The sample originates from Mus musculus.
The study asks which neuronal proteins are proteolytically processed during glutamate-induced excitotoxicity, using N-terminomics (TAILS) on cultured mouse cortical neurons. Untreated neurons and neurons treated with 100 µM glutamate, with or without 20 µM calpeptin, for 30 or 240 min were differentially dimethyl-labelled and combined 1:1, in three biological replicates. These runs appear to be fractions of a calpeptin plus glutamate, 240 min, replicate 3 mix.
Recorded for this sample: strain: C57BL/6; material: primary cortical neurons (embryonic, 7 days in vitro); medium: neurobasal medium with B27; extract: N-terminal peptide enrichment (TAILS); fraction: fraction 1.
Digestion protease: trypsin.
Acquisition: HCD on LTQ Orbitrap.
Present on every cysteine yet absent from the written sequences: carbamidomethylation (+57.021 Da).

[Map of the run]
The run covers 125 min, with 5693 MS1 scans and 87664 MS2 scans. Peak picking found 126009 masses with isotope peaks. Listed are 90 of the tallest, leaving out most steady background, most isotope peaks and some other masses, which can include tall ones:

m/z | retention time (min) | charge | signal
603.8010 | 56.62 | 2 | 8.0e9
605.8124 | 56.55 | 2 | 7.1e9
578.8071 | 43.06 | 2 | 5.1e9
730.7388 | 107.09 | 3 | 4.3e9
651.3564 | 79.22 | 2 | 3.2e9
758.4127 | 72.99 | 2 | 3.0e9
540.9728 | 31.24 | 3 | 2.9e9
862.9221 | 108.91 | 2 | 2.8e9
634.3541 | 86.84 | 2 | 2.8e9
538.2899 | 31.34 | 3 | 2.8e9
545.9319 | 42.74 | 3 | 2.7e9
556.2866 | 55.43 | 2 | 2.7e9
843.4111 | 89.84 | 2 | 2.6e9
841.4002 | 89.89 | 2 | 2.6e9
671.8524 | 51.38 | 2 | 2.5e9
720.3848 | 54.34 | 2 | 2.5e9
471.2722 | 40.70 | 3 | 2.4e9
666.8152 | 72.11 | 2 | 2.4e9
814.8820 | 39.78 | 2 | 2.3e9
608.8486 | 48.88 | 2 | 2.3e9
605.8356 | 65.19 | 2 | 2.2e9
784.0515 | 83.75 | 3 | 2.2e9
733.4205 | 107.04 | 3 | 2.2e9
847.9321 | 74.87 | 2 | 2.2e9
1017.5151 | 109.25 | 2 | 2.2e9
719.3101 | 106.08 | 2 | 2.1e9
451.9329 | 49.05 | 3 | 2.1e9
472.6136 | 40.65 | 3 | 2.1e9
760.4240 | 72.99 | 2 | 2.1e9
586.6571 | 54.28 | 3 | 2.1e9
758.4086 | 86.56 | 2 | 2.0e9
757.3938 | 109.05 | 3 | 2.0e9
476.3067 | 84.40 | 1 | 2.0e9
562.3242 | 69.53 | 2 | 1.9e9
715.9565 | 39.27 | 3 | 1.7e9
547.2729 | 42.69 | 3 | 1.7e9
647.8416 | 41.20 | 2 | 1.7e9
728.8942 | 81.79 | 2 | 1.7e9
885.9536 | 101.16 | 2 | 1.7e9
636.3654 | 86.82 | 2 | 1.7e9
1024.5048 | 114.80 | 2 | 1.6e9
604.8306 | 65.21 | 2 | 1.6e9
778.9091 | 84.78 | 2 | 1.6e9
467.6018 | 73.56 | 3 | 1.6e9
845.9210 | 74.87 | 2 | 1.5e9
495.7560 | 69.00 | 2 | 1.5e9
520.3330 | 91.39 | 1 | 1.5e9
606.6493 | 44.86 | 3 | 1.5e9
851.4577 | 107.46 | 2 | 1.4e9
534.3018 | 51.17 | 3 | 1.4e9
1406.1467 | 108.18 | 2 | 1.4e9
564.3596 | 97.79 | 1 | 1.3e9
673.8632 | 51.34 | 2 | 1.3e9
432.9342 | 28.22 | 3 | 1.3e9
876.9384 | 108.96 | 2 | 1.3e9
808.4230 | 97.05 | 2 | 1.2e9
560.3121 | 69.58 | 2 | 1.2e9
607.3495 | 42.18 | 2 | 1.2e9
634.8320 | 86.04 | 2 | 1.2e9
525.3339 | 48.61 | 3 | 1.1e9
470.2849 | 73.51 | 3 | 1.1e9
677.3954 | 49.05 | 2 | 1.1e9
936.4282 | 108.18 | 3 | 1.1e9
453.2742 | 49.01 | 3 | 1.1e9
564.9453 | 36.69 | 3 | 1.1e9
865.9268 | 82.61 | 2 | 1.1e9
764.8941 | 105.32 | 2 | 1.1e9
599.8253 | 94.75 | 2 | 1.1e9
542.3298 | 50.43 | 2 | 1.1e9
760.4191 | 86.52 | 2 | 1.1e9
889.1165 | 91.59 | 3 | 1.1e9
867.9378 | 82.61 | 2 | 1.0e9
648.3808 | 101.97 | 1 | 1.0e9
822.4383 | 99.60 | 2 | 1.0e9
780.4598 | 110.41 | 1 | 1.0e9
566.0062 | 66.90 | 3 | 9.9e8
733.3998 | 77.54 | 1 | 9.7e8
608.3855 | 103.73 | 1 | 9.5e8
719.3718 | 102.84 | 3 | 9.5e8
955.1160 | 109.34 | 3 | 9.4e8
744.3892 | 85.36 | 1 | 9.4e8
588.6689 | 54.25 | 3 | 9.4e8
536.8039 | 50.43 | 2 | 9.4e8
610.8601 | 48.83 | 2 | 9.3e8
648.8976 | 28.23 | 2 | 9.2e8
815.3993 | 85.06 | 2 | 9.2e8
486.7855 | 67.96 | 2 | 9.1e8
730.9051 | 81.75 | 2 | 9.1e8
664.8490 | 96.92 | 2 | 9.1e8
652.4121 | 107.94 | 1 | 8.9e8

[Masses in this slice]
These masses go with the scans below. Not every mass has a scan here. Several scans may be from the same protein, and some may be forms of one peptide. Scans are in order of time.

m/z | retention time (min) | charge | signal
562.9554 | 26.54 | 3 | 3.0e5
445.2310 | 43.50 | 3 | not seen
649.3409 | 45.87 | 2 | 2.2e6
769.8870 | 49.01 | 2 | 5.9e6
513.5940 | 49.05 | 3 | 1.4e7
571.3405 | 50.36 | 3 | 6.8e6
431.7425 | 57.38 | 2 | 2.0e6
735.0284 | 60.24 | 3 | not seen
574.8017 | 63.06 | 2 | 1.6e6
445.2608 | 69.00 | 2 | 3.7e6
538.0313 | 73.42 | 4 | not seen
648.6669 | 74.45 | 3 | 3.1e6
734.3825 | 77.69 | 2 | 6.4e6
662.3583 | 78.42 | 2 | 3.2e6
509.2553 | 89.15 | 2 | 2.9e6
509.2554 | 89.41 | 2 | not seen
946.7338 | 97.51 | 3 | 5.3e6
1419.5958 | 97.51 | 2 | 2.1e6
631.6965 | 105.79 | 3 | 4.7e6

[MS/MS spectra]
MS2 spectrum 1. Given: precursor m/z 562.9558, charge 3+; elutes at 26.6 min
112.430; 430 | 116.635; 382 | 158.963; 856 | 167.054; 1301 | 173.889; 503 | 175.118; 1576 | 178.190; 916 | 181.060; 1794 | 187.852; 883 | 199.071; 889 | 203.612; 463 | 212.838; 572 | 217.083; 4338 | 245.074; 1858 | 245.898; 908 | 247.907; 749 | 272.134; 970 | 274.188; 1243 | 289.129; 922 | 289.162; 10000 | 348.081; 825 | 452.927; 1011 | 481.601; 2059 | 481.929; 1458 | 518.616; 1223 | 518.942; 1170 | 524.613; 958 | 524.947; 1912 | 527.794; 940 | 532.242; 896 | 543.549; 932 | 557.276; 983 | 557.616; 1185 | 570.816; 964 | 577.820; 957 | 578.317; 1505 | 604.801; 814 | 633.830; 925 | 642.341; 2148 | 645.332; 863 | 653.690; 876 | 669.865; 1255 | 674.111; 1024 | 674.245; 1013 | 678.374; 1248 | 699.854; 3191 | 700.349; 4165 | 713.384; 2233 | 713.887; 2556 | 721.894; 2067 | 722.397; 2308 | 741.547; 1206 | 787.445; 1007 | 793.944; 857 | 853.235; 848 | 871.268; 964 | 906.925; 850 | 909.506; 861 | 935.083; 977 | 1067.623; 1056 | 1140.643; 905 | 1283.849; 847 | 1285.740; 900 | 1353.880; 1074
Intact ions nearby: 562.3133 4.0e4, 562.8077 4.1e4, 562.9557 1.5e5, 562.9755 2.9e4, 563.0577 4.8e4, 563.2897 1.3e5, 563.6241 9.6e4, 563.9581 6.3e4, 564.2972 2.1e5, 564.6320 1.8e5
Peak identities: 175.118 = y1 | 289.162 = y2 | 532.242 = y4 | 645.332 = y5 | 678.374 = y11(2+) | 721.894 = y12(2+) | 481.601 = y12(3+) | 524.613 = y13(3+) | 245.074 = b2 | 578.317 = b10(2+) | 642.341 = b11(2+) | 699.854 = b12(2+) | 272.134 = y2-NH3 | 527.794 = y8-NH3(2+) | 669.865 = y11-NH3(2+) | 713.384 = y12-NH3(2+) | 633.830 = b11-NH3(2+) | 217.083 = a2 | 557.276 = precursor-NH3(3+) | 557.616 = precursor-NH3(3+) isotope | 700.349 = b12(2+) isotope | 713.887 = y12-NH3(2+) isotope | 722.397 = y12(2+) isotope
First choice: DESGLNRK(+28.03)NIQDNR
Estimated probability: 0.85
Lower-ranked matches: anything else, probability 0.15
From: Septin-5 (Septin5, Q9Z2Q6) (or a close relative)

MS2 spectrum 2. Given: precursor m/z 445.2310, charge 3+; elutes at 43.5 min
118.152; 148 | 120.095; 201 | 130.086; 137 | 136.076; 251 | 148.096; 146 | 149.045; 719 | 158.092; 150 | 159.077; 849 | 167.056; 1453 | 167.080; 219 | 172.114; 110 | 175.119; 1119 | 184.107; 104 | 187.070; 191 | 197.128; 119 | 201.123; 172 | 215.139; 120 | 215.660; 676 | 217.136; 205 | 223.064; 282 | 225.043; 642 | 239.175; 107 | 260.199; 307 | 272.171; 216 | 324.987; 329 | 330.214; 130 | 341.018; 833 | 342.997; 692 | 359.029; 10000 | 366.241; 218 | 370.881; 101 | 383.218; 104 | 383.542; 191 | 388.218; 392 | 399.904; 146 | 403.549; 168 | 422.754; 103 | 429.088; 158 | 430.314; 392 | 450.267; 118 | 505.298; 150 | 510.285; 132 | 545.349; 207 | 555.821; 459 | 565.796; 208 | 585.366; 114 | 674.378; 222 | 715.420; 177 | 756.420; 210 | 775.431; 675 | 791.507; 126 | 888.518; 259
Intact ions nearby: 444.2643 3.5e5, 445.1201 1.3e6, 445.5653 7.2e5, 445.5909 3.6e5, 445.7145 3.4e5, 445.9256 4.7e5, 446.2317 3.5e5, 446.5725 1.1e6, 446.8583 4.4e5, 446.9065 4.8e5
Peak identities: 175.119 = y1 | 430.314 = y3 | 215.660 = y3(2+) | 545.349 = y4 | 674.378 = y5 | 775.431 = y6 | 388.218 = y6(2+) | 888.518 = y7 | 510.285 = y8(2+) | 187.070 = b2 | 158.092 = y1-NH3 | 565.796 = y9-NH3(2+) | 159.077 = a2
First choice: DAQMLTEDVK(+28.03)R
Estimated probability: 0.90
From: Transcription elongation factor SPT6 (Supt6h, Q62383)

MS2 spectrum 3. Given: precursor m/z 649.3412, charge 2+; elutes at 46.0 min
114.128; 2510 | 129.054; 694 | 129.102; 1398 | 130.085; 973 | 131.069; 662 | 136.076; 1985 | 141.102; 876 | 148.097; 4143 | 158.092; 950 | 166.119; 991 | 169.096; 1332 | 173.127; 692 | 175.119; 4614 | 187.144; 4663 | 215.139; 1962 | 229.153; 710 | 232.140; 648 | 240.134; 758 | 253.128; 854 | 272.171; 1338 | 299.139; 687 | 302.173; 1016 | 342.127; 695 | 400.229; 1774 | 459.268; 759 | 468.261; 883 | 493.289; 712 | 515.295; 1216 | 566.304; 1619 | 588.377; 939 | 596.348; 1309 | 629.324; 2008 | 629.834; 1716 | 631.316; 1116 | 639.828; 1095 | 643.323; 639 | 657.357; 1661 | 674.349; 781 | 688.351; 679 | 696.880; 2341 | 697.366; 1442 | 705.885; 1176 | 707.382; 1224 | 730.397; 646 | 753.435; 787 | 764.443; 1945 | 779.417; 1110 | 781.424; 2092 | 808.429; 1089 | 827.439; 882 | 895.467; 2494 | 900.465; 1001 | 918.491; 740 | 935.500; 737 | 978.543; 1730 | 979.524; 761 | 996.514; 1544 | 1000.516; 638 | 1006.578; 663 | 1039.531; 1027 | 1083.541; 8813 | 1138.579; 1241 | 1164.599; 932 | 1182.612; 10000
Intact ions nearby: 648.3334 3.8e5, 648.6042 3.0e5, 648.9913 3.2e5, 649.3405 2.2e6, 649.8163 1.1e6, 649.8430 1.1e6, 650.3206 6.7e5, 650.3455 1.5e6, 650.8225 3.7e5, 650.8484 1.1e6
Peak identities: 175.119 = y1 | 232.140 = y2 | 459.268 = y4 | 707.382 = y6 | 808.429 = y7 | 895.467 = y8 | 996.514 = y9 | 1083.541 = y10 | 1182.612 = y11 | 215.139 = b2 | 302.173 = b3 | 158.092 = y1-NH3 | 1164.599 = y11-H2O | 187.144 = a2
First choice: (+28.03)-SVSTSTTFVQGR
Estimated probability: 0.90
From: DnaJ homolog subfamily B member 2 (Dnajb2, Q9QYI5)

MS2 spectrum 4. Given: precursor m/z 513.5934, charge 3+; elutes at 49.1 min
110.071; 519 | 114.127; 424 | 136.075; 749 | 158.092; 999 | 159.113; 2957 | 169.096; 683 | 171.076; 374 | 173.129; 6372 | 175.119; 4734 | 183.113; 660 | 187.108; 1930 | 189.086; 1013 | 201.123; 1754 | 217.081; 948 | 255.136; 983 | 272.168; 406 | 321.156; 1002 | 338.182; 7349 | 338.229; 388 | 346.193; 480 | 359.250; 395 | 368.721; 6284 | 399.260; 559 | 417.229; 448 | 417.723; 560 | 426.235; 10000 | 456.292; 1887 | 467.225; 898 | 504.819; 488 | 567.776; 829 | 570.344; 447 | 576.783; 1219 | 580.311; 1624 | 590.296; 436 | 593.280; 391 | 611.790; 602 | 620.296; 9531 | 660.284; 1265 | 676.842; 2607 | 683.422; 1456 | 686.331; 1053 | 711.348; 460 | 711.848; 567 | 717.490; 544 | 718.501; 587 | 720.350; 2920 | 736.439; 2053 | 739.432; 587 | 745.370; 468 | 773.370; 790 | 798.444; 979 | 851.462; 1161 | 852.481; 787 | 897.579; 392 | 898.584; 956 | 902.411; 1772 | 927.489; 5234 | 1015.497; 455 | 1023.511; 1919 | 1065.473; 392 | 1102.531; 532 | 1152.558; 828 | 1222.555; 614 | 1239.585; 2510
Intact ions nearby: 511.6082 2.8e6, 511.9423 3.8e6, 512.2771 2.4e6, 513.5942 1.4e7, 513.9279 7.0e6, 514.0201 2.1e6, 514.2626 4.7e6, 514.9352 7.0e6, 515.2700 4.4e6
Peak identities: 175.119 = y1 | 338.182 = y2 | 467.225 = y3 | 580.311 = y4 | 736.439 = y5 | 368.721 = y5(2+) | 851.462 = y6 | 426.235 = y6(2+) | 1023.511 = y8 | 1152.558 = y9 | 576.783 = y9(2+) | 1239.585 = y10 | 620.296 = y10(2+) | 676.842 = y11(2+) | 720.350 = y12(2+) | 187.108 = b2 | 158.092 = y1-NH3 | 321.156 = y2-NH3 | 417.229 = y6-H2O(2+) | 417.723 = y6-NH3(2+) | 567.776 = y9-H2O(2+) | 1222.555 = y10-NH3 | 711.348 = y12-H2O(2+) | 711.848 = y12-NH3(2+) | 169.096 = b2-H2O | 159.113 = a2 | 173.129 = int. SI-CO | 183.113 = int. SI-H2O | 189.086 = int. SE-CO | 201.123 = int. SI | 217.081 = int. SE | 399.260 = int. K(+28.03)IE | 136.075 = immonium Y
First choice: VSISEGDDK(+28.03)IEYR
Estimated probability: 0.90
From: rRNA 2'-O-methyltransferase fibrillarin (Fbl, P35550)

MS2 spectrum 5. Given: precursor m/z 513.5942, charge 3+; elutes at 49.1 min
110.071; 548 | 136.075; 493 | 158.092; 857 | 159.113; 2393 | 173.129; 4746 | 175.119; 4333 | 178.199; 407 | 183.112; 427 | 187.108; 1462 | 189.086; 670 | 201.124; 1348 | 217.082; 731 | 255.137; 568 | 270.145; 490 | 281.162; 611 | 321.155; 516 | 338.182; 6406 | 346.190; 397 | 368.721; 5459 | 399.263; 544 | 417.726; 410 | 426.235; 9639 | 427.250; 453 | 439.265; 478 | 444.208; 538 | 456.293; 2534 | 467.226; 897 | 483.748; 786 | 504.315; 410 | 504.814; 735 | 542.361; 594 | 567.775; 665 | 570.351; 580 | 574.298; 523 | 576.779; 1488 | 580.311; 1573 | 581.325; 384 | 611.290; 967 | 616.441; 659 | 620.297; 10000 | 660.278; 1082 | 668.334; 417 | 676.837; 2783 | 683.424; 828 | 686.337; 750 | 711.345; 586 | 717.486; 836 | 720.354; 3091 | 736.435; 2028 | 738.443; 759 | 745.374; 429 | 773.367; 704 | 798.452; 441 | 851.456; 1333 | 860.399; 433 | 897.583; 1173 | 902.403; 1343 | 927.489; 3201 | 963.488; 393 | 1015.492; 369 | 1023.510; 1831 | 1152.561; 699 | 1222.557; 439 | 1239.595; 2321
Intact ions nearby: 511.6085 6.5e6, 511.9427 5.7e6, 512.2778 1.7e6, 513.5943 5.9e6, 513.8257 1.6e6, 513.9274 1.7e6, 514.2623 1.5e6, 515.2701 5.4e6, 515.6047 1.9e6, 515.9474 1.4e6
The same precursor as scan 4 and at about the same time. Shared peaks include that scan's y6(2+), y8, y9, y9(2+), y10, y10(2+), y11(2+) and y12(2+).
Peak identities: 175.119 = y1 | 338.182 = y2 | 467.226 = y3 | 580.311 = y4 | 736.435 = y5 | 368.721 = y5(2+) | 851.456 = y6 | 426.235 = y6(2+) | 483.748 = y7(2+) | 1023.510 = y8 | 1152.561 = y9 | 576.779 = y9(2+) | 1239.595 = y10 | 620.297 = y10(2+) | 676.837 = y11(2+) | 720.354 = y12(2+) | 187.108 = b2 | 158.092 = y1-NH3 | 321.155 = y2-NH3 | 417.726 = y6-NH3(2+) | 567.775 = y9-H2O(2+) | 1222.557 = y10-NH3 | 611.290 = y10-H2O(2+) | 711.345 = y12-H2O(2+) | 159.113 = a2 | 173.129 = int. SI-CO | 183.112 = int. SI-H2O | 189.086 = int. SE-CO | 201.124 = int. SI | 217.082 = int. SE | 399.263 = int. K(+28.03)IE | 444.208 = int. GDDK(+28.03) | 136.075 = immonium Y
First choice: VSISEGDDK(+28.03)IEYR
Estimated probability: 0.90
From: rRNA 2'-O-methyltransferase fibrillarin (Fbl, P35550)

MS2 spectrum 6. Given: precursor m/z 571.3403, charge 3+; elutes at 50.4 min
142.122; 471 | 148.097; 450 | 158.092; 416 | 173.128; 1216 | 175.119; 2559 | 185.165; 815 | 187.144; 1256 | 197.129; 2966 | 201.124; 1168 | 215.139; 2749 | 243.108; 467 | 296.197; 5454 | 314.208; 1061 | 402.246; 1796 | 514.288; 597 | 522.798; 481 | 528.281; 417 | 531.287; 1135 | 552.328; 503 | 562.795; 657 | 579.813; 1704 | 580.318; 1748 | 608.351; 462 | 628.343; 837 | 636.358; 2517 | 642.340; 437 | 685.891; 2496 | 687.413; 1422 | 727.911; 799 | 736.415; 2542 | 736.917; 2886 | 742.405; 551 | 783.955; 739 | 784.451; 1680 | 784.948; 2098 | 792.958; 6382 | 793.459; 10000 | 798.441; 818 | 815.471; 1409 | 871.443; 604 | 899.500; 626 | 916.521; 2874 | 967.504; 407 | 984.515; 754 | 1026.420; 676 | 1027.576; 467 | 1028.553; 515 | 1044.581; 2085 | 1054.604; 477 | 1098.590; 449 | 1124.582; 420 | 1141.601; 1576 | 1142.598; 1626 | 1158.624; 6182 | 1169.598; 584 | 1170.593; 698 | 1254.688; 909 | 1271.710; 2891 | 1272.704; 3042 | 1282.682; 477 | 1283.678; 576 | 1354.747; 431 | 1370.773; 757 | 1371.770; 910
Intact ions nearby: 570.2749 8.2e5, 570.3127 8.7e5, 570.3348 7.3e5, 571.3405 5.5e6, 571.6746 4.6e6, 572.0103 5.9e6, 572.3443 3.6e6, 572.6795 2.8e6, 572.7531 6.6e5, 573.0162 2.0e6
Peak identities: 175.119 = y1 | 402.246 = y3 | 531.287 = y4 | 687.413 = y5 | 815.471 = y6 | 916.521 = y7 | 1044.581 = y8 | 522.798 = y8(2+) | 1158.624 = y9 | 579.813 = y9(2+) | 1271.710 = y10 | 636.358 = y10(2+) | 1370.773 = y11 | 685.891 = y11(2+) | 736.415 = y12(2+) | 792.958 = y13(2+) | 158.092 = y1-NH3 | 798.441 = y6-NH3 | 899.500 = y7-NH3 | 1141.601 = y9-NH3 | 1254.688 = y10-NH3 | 727.911 = y12-NH3(2+) | 783.955 = y13-H2O(2+) | 784.451 = y13-NH3(2+) | 173.128 = int. TV-CO | 187.144 = int. LT-CO | 197.129 = int. LT-H2O | 201.124 = int. TV | 215.139 = int. LT | 243.108 = int. NQ | 296.197 = int. LTV-H2O | 314.208 = int. LTV | 528.281 = int. QK(+28.03)EN | 580.318 = y9(2+) isotope | 736.917 = y12(2+) isotope | 784.948 = y13-NH3(2+) isotope | 793.459 = y13(2+) isotope | 1142.598 = y9-NH3 isotope | 1272.704 = y10 isotope | 1371.770 = y11 isotope
First choice: (+28.03)-VLTVINQTQK(+28.03)ENLR
Estimated probability: 0.90
From: Large ribosomal subunit protein uL29 (Rpl35, Q6ZWV7)

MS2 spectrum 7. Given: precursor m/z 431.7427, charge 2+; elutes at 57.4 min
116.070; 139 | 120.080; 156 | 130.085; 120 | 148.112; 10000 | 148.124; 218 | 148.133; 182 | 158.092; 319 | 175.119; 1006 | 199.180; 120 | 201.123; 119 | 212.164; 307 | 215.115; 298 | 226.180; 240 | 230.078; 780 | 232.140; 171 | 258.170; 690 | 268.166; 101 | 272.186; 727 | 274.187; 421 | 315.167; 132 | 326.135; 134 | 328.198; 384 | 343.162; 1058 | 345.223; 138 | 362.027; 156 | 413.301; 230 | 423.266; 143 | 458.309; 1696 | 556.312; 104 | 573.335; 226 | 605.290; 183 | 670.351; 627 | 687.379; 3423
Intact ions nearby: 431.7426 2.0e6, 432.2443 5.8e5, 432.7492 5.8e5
Peak identities: 175.119 = y1 | 232.140 = y2 | 345.223 = y3 | 458.309 = y4 | 573.335 = y5 | 687.379 = y6 | 158.092 = y1-NH3 | 215.115 = y2-NH3 | 328.198 = y3-NH3 | 556.312 = y5-NH3 | 670.351 = b6-H2O | 148.112 = a1 | 230.078 = int. ND | 343.162 = int. NDI | 120.080 = immonium F
First choice: (+28.03)-FNDILGR
Estimated probability: 0.90
From: Casein kinase II subunit alpha (Csnk2a1, Q60737)

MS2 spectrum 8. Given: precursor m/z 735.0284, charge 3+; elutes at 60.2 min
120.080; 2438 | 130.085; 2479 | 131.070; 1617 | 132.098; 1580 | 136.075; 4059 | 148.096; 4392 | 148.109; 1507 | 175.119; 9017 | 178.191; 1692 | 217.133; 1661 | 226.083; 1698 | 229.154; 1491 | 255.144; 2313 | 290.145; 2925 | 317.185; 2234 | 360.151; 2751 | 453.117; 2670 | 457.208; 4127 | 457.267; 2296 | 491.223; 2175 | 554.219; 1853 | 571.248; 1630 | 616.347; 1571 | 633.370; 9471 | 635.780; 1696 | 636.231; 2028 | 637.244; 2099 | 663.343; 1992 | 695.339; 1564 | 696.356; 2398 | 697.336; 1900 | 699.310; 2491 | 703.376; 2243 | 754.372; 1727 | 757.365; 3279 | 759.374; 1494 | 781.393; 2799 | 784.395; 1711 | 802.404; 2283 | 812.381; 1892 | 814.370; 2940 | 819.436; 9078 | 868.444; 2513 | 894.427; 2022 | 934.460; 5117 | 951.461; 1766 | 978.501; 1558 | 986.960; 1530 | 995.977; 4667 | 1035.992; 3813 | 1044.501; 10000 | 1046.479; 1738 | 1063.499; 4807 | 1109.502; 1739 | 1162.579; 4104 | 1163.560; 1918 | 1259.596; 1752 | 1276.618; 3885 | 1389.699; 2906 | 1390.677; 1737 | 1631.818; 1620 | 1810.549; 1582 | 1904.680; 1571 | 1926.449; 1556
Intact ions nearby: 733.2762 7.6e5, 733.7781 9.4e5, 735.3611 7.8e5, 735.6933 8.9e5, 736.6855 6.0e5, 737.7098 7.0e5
Peak identities: 175.119 = y1 | 633.370 = y5 | 317.185 = y5(2+) | 819.436 = y7 | 934.460 = y8 | 1063.499 = y9 | 1162.579 = y10 | 1276.618 = y11 | 1389.699 = y12 | 695.339 = y12(2+) | 759.374 = y13(2+) | 1631.818 = y14 | 995.977 = y17(2+) | 1044.501 = y18(2+) | 814.370 = b7 | 616.347 = y5-NH3 | 802.404 = y7-NH3 | 1046.479 = y9-NH3 | 1259.596 = y11-NH3 | 986.960 = y17-H2O(2+) | 1035.992 = y18-NH3(2+) | 457.208 = int. PPFD | 571.248 = int. PPFDN | 699.310 = int. PPFDNQ | 120.080 = immonium F
First choice: (+28.03)-SPPFDNQLNVEDADSTK(+28.03)NR
Estimated probability: 0.90
From: Secretogranin-3 (Scg3, P47867)

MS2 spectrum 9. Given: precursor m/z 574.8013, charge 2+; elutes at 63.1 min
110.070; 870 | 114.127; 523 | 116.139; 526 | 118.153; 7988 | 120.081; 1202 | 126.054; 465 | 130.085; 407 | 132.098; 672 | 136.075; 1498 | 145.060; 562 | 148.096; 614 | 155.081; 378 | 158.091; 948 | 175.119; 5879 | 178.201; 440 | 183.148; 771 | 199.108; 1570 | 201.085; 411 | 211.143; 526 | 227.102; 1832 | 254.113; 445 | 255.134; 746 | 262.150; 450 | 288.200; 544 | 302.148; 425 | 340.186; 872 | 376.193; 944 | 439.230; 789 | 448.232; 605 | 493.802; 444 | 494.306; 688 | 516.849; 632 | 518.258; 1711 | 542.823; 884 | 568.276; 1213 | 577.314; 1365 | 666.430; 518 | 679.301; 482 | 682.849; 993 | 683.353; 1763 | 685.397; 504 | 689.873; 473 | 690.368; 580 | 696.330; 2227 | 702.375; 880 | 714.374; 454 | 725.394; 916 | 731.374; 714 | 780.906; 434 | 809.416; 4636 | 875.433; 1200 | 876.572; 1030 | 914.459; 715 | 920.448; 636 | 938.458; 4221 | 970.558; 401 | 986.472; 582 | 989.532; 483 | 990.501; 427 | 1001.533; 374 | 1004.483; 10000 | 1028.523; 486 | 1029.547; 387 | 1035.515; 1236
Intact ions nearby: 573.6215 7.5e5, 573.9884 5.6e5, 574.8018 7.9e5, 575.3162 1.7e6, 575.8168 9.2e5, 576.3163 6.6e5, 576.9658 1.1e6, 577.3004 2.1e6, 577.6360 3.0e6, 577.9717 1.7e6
Peak identities: 175.119 = y1 | 439.230 = y3 | 568.276 = y4 | 696.330 = y5 | 809.416 = y6 | 938.458 = y7 | 1035.515 = y8 | 518.258 = y8(2+) | 211.143 = b2 | 340.186 = b3 | 158.091 = y1-NH3 | 679.301 = y5-NH3 | 920.448 = y7-H2O | 183.148 = a2 | 136.075 = immonium Y
First choice: LPELQEYTR
Estimated probability: 0.99
From: Surfeit locus protein 2 (Surf2, P09926)

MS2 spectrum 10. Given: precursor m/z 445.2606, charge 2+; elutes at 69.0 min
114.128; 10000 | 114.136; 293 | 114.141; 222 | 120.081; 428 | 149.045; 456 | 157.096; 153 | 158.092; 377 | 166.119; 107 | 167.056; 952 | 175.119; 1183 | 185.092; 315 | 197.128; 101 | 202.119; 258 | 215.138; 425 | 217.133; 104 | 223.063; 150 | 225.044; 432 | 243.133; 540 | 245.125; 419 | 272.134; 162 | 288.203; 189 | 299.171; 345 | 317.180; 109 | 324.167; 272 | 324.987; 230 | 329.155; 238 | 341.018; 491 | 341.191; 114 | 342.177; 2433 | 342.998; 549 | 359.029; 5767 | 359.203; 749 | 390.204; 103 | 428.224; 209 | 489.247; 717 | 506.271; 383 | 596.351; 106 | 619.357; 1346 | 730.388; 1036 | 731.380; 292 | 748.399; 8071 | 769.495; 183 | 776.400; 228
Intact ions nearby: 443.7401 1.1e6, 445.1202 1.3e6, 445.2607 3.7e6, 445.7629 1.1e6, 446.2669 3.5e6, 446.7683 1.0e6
Peak identities: 175.119 = y1 | 359.203 = y3 | 506.271 = y4 | 619.357 = y5 | 748.399 = y6 | 158.092 = y1-NH3 | 245.125 = y2-NH3 | 341.191 = y3-H2O | 342.177 = y3-NH3 | 489.247 = y4-NH3 | 730.388 = y6-H2O | 731.380 = y6-NH3 | 114.128 = a1 | 157.096 = int. PS-CO | 185.092 = int. PS | 215.138 = int. EI-CO | 243.133 = int. EI | 390.204 = int. EIF | 120.081 = immonium F
First choice: (+28.03)-IEIFPSR
Estimated probability: 0.90
From: V-type proton ATPase subunit D (Atp6v1d, P57746) (or a close relative)

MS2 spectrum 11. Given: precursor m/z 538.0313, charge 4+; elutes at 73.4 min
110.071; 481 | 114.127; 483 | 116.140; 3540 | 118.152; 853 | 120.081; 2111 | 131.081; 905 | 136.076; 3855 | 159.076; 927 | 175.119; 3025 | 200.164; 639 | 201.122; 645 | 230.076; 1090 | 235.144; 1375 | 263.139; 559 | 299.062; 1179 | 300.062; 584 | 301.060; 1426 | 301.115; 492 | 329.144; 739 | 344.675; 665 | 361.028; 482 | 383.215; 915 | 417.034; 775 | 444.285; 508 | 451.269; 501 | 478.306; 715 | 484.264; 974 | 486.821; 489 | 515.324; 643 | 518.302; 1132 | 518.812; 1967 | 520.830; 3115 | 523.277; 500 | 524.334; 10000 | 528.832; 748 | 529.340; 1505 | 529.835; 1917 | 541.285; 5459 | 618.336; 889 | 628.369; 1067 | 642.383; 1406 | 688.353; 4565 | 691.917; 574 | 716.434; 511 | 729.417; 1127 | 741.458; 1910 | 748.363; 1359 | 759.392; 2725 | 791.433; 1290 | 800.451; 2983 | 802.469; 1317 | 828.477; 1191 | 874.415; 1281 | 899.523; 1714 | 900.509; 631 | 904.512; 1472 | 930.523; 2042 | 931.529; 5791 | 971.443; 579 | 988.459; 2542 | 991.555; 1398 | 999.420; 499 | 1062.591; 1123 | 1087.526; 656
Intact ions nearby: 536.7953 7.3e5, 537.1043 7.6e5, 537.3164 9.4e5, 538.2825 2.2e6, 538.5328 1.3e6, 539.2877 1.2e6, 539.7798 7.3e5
Peak identities: 175.119 = y1 | 383.215 = y3 | 484.264 = y4 | 541.285 = y5 | 688.353 = y6 | 344.675 = y6(2+) | 759.392 = y7 | 874.415 = y8 | 988.459 = y9 | 1087.526 = y10 | 159.076 = b2 | 515.324 = b5 | 800.451 = b8 | 899.523 = b9 | 1062.591 = b10 | 523.277 = y5-H2O | 971.443 = y9-NH3 | 131.081 = a2 | 301.115 = int. NDA | 329.144 = int. VND | 444.285 = int. SLSK(+28.03) | 110.071 = immonium H | 120.081 = immonium F | 136.076 = immonium Y
First choice: ASLSK(+28.03)LGDVYVNDAFGTAHR
Estimated probability: 0.85
Lower-ranked matches: anything else, probability 0.15
From: Phosphoglycerate kinase 1 (Pgk1, P09411) (or a close relative)

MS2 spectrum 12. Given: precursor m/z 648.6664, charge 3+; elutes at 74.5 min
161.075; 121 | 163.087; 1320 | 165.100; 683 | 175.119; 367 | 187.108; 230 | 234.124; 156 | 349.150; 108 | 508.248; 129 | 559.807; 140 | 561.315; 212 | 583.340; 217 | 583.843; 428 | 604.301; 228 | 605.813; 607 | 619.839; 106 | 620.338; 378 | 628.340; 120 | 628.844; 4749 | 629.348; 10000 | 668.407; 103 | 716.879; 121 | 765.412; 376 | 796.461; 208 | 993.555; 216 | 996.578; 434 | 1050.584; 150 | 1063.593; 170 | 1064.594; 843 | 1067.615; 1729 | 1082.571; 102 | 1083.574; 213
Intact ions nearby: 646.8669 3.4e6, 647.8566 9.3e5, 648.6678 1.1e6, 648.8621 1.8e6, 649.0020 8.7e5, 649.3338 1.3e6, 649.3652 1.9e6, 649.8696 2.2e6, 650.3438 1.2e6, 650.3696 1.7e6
Peak identities: 175.119 = y1 | 716.879 = y13(2+) | 765.412 = y14(2+) | 187.108 = a2
First choice: DVEAPSSNEK(+28.03)ALGLLCGR
Estimated probability: 0.35
Lower-ranked matches: anything else, probability 0.65
From: NPC intracellular cholesterol transporter 1 (Npc1, O35604), if the peptide is right

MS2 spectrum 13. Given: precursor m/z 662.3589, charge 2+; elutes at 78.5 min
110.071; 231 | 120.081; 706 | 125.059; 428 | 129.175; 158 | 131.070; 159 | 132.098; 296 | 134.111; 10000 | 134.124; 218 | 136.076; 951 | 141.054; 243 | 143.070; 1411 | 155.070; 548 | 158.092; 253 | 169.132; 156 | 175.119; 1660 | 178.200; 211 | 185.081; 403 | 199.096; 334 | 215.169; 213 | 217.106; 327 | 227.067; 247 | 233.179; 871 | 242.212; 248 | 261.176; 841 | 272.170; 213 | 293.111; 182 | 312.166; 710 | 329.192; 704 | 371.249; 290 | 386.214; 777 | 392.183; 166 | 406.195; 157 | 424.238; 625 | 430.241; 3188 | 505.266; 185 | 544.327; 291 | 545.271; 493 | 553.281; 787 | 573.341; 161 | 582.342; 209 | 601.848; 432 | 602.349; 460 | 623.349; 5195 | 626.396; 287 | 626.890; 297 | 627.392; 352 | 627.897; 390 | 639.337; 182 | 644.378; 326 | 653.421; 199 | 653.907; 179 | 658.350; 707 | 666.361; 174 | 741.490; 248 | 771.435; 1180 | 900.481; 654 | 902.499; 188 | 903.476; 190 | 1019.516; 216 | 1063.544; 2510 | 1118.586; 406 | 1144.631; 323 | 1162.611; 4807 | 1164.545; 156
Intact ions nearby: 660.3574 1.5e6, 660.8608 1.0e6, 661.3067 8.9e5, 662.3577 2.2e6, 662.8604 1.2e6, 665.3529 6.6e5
Peak identities: 175.119 = y1 | 329.192 = y3 | 430.241 = y4 | 545.271 = y5 | 658.350 = y6 | 771.435 = y7 | 900.481 = y8 | 1063.544 = y9 | 1162.611 = y10 | 261.176 = b2 | 424.238 = b3 | 553.281 = b4 | 666.361 = b5 | 158.092 = y1-NH3 | 312.166 = y3-NH3 | 134.111 = a1 | 233.179 = a2 | 293.111 = int. YE | 392.183 = int. VYE | 406.195 = int. YEL | 505.266 = int. VYEL | 136.076 = immonium Y
First choice: (+32.06)-EVYELLDTPGR
Estimated probability: 0.90
From: Bifunctional phosphoribosylaminoimidazole carboxylase/phosphoribosylaminoimidazole succinocarboxamide synthetase (Paics, Q9DCL9)

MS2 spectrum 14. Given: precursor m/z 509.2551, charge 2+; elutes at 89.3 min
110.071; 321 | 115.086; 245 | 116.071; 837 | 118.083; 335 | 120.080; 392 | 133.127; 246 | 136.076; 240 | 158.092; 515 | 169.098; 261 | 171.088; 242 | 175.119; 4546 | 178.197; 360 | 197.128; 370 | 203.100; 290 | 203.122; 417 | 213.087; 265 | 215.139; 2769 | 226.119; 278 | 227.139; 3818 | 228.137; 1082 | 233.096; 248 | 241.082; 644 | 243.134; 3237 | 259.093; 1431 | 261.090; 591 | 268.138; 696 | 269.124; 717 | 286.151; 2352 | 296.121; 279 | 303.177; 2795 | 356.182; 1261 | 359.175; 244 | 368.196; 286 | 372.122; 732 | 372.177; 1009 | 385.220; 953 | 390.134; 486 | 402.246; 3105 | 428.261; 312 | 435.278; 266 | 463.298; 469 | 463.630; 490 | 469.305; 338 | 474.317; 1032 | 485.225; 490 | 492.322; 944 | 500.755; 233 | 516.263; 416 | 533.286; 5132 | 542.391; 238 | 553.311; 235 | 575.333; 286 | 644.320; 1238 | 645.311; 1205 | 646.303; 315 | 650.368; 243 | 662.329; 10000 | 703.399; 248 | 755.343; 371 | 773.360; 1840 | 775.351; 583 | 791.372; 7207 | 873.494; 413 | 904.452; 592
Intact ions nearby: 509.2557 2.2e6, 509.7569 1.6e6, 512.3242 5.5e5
Peak identities: 175.119 = y1 | 303.177 = y2 | 402.246 = y3 | 533.286 = y4 | 662.329 = y5 | 791.372 = y6 | 904.452 = y7 | 227.139 = b2 | 356.182 = b3 | 485.225 = b4 | 158.092 = y1-NH3 | 286.151 = y2-NH3 | 385.220 = y3-NH3 | 516.263 = y4-NH3 | 644.320 = y5-H2O | 773.360 = y6-H2O | 215.139 = int. LE-CO | 233.096 = int. EM-CO | 241.082 = int. EE-H2O | 243.134 = int. LE | 259.093 = int. EE | 261.090 = int. EM | 359.175 = int. MVQ | 372.122 = int. EEM-H2O | 372.177 = int. LEE | 390.134 = int. EEM
First choice: (+42.01)-ALEEMVQR
Estimated probability: 0.99
From: Guanine nucleotide exchange factor DBS (Mcf2l, E9PXE2)

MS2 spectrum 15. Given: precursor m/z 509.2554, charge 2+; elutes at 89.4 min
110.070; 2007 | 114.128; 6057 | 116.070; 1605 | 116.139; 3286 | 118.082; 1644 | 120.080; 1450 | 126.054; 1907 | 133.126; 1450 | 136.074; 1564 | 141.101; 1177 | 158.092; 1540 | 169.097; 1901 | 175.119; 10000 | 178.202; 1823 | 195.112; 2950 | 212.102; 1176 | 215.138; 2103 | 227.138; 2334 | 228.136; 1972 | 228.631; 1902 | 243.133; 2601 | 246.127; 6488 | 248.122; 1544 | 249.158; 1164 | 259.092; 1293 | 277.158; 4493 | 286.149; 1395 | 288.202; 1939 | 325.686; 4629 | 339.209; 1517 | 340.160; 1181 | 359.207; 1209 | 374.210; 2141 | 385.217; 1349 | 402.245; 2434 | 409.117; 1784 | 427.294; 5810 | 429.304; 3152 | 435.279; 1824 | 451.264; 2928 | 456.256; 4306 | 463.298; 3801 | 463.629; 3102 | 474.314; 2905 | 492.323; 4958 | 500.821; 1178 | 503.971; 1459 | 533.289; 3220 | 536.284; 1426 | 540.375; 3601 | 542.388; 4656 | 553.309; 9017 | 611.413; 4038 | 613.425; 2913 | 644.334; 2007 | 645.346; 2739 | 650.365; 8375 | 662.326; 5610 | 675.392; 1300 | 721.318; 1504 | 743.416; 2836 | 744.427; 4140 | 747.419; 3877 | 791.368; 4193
The same precursor as scan 14 and at about the same time. The peaks in common include scan 14's b2, y1, y3, y4, y5 and y6.
Peak identities: 175.119 = y1 | 402.245 = y3 | 533.289 = y4 | 662.326 = y5 | 791.368 = y6 | 227.138 = b2 | 158.092 = y1-NH3 | 286.149 = y2-NH3 | 385.217 = y3-NH3
First choice: (+42.01)-ALEEMVQR
Estimated probability: 0.99
From: Guanine nucleotide exchange factor DBS (Mcf2l, E9PXE2)

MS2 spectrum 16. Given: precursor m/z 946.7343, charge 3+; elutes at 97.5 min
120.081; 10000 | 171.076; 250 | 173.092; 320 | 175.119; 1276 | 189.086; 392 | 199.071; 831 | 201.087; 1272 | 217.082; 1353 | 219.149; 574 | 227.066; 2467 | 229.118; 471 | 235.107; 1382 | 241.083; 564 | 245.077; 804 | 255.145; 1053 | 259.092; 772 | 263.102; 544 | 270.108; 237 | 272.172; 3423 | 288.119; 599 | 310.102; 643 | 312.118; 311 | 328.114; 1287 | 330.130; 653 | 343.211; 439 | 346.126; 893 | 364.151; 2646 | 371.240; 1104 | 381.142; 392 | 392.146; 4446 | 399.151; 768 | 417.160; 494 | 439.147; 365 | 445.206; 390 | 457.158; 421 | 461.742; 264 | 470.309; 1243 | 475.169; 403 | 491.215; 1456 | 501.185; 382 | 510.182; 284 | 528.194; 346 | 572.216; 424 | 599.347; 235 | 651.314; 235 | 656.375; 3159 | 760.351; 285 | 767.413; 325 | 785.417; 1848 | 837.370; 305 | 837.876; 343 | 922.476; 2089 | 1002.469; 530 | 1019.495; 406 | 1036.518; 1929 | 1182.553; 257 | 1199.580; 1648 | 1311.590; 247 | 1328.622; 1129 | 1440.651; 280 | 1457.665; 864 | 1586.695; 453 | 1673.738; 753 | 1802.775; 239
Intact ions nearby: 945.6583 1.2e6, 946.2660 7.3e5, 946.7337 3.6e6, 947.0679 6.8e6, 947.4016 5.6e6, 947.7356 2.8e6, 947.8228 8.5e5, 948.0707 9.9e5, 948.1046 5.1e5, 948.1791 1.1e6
Peak identities: 175.119 = y1 | 272.172 = y2 | 371.240 = y3 | 470.309 = y4 | 599.347 = y5 | 656.375 = y6 | 785.417 = y7 | 922.476 = y8 | 461.742 = y8(2+) | 1036.518 = y9 | 1199.580 = y10 | 1328.622 = y11 | 1457.665 = y12 | 1586.695 = y13 | 1673.738 = y14 | 837.370 = y14(2+) | 1802.775 = y15 | 245.077 = b2 | 392.146 = b3 | 491.215 = b4 | 255.145 = y2-NH3 | 767.413 = y7-H2O | 1019.495 = y9-NH3 | 1182.553 = y10-NH3 | 1311.590 = y11-NH3 | 1440.651 = y12-NH3 | 227.066 = b2-H2O | 217.082 = a2 | 364.151 = a3 | 173.092 = int. EA-CO | 201.087 = int. EA | 229.118 = int. VE | 235.107 = int. DF-CO | 241.083 = int. EE-H2O | 259.092 = int. EE | 263.102 = int. DF | 270.108 = int. SEA-H2O | 288.119 = int. SEA | 312.118 = int. EAE-H2O | 328.114 = int. ESE-H2O | 330.130 = int. EAE | 346.126 = int. ESE | 417.160 = int. ESEA | 475.169 = int. EESE | 120.081 = immonium F | 837.876 = y14(2+) isotope
First choice: (+42.01)-SDFVESEAEESEEEYNHEGEVVPR
Estimated probability: 0.99
From: Transcription elongation factor SPT6 (Supt6h, Q62383)

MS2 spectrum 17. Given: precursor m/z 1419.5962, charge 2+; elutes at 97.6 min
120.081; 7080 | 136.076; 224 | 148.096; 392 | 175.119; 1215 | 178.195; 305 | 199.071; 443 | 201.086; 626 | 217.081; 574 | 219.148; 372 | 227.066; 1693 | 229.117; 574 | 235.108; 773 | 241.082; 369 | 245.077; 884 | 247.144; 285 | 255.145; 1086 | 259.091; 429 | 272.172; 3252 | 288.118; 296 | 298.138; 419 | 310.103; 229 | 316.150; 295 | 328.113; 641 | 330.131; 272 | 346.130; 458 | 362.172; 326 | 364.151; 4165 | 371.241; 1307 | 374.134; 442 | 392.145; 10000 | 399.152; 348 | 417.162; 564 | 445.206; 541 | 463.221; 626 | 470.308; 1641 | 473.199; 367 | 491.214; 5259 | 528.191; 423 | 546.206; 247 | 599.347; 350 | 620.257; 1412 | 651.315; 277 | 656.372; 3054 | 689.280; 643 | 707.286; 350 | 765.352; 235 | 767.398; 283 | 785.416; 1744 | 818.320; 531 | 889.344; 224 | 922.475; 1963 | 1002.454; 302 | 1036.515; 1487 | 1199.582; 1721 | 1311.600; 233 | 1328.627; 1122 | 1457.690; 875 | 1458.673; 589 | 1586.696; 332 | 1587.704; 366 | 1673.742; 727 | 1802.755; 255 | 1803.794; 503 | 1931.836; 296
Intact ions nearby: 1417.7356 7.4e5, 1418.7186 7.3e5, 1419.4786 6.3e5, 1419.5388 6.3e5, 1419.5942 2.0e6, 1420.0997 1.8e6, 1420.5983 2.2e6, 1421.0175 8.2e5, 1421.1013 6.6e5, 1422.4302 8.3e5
The same neutral mass as scan 16, at another charge and at about the same time. The peaks in common include scan 16's y6, y7, y8, y9, y10, y11, y13 and y14.
Peak identities: 175.119 = y1 | 272.172 = y2 | 371.241 = y3 | 470.308 = y4 | 599.347 = y5 | 656.372 = y6 | 785.416 = y7 | 922.475 = y8 | 1036.515 = y9 | 1199.582 = y10 | 1328.627 = y11 | 1586.696 = y13 | 1673.742 = y14 | 1931.836 = y16 | 245.077 = b2 | 392.145 = b3 | 491.214 = b4 | 620.257 = b5 | 707.286 = b6 | 255.145 = y2-NH3 | 767.398 = y7-H2O | 1311.600 = y11-NH3 | 227.066 = b2-H2O | 374.134 = b3-H2O | 473.199 = b4-H2O | 689.280 = b6-H2O | 818.320 = b7-H2O | 217.081 = a2 | 364.151 = a3 | 463.221 = a4 | 201.086 = int. EA | 219.148 = int. FV-CO | 229.117 = int. VE | 241.082 = int. EE-H2O | 247.144 = int. FV | 259.091 = int. EE | 288.118 = int. SEA | 298.138 = int. VES-H2O | 316.150 = int. VES | 330.131 = int. EAE | 362.172 = int. DFV | 417.162 = int. ESEA | 120.081 = immonium F | 136.076 = immonium Y | 1587.704 = y13 isotope
First choice: (+42.01)-SDFVESEAEESEEEYNHEGEVVPR
Estimated probability: 0.99
From: Transcription elongation factor SPT6 (Supt6h, Q62383)

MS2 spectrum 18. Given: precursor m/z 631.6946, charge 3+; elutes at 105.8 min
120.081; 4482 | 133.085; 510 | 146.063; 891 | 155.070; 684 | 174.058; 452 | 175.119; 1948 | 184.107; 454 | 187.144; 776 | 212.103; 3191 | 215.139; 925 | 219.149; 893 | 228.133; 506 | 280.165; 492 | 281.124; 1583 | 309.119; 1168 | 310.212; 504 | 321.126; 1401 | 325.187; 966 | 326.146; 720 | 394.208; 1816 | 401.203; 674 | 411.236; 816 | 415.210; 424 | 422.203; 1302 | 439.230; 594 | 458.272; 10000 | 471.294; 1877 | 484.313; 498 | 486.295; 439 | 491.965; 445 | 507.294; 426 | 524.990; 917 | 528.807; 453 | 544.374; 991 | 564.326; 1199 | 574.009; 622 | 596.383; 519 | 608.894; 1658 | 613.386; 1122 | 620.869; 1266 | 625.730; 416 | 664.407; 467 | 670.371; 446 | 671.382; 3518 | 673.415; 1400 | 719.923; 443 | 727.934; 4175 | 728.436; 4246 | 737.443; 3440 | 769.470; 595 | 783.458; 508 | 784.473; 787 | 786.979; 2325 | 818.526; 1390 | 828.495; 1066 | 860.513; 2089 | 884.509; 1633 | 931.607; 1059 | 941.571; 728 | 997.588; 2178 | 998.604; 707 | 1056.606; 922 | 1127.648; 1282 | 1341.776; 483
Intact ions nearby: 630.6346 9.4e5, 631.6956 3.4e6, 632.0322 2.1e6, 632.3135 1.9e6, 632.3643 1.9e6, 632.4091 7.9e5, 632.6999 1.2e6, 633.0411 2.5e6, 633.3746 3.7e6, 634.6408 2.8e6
Peak identities: 175.119 = y1 | 458.272 = y4 | 828.495 = y7 | 941.571 = y8 | 471.294 = y8(2+) | 1056.606 = y9 | 528.807 = y9(2+) | 1127.648 = y10 | 564.326 = y10(2+) | 620.869 = y11(2+) | 1341.776 = y12 | 727.934 = y13(2+) | 784.473 = y14(2+) | 212.103 = b3 | 326.146 = b4 | 439.230 = b5 | 309.119 = b4-NH3 | 422.203 = b5-NH3 | 184.107 = a3 | 411.236 = a5 | 187.144 = int. IT-CO | 215.139 = int. IT | 228.133 = int. NI | 325.187 = int. PNI | 401.203 = int. TLAD | 484.313 = int. DIVK(+28.03) | 728.436 = y13(2+) isotope
First choice: GGPNIITLADIVK(+28.03)DPVSR
Estimated probability: 0.85
Lower-ranked matches: anything else, probability 0.15
From: Casein kinase II subunit alpha (Csnk2a1, Q60737)

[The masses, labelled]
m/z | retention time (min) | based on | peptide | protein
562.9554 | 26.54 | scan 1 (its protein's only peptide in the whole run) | DESGLNRK(+28.03)NIQDNR | Septin5 (or a close relative) (rests on one peptide)
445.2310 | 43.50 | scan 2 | DAQMLTEDVK(+28.03)R | Supt6h
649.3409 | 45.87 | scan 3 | (+28.03)-SVSTSTTFVQGR | Dnajb2
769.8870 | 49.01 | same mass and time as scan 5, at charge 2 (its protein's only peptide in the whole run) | VSISEGDDK(+28.03)IEYR | Fbl (rests on one peptide)
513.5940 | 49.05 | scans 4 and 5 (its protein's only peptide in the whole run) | VSISEGDDK(+28.03)IEYR | Fbl (rests on one peptide)
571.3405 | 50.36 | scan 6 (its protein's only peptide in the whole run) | (+28.03)-VLTVINQTQK(+28.03)ENLR | Rpl35 (rests on one peptide)
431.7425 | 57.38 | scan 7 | (+28.03)-FNDILGR | Csnk2a1
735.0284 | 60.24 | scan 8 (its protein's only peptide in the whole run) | (+28.03)-SPPFDNQLNVEDADSTK(+28.03)NR | Scg3 (rests on one peptide)
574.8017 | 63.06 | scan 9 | LPELQEYTR | Surf2
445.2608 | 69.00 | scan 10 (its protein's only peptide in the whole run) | (+28.03)-IEIFPSR | Atp6v1d (or a close relative) (rests on one peptide)
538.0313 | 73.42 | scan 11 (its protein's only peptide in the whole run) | ASLSK(+28.03)LGDVYVNDAFGTAHR | Pgk1 (or a close relative) (rests on one peptide)
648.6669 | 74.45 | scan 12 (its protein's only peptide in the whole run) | DVEAPSSNEK(+28.03)ALGLLCGR (only a guess) | Npc1, if the peptide is right (rests on one peptide)
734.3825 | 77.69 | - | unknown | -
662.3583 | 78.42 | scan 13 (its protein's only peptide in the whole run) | (+32.06)-EVYELLDTPGR | Paics (rests on one peptide)
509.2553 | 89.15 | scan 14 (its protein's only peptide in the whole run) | (+42.01)-ALEEMVQR | Mcf2l (rests on one peptide)
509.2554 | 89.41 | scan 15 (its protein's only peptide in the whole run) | (+42.01)-ALEEMVQR | Mcf2l (rests on one peptide)
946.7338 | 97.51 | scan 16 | (+42.01)-SDFVESEAEESEEEYNHEGEVVPR | Supt6h
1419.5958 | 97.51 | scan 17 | (+42.01)-SDFVESEAEESEEEYNHEGEVVPR | Supt6h
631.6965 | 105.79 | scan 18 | GGPNIITLADIVK(+28.03)DPVSR | Csnk2a1

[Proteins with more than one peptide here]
- Scans 2, 16 and 17: 2 peptides of Transcription elongation factor SPT6 (Supt6h, Q62383). These scans cover residues 2-25 and 856-866 of its 1726 residues.
- Scans 7 and 18: 2 peptides of Casein kinase II subunit alpha (Csnk2a1, Q60737). These scans cover residues 90-107 and 269-275 of its 391 residues.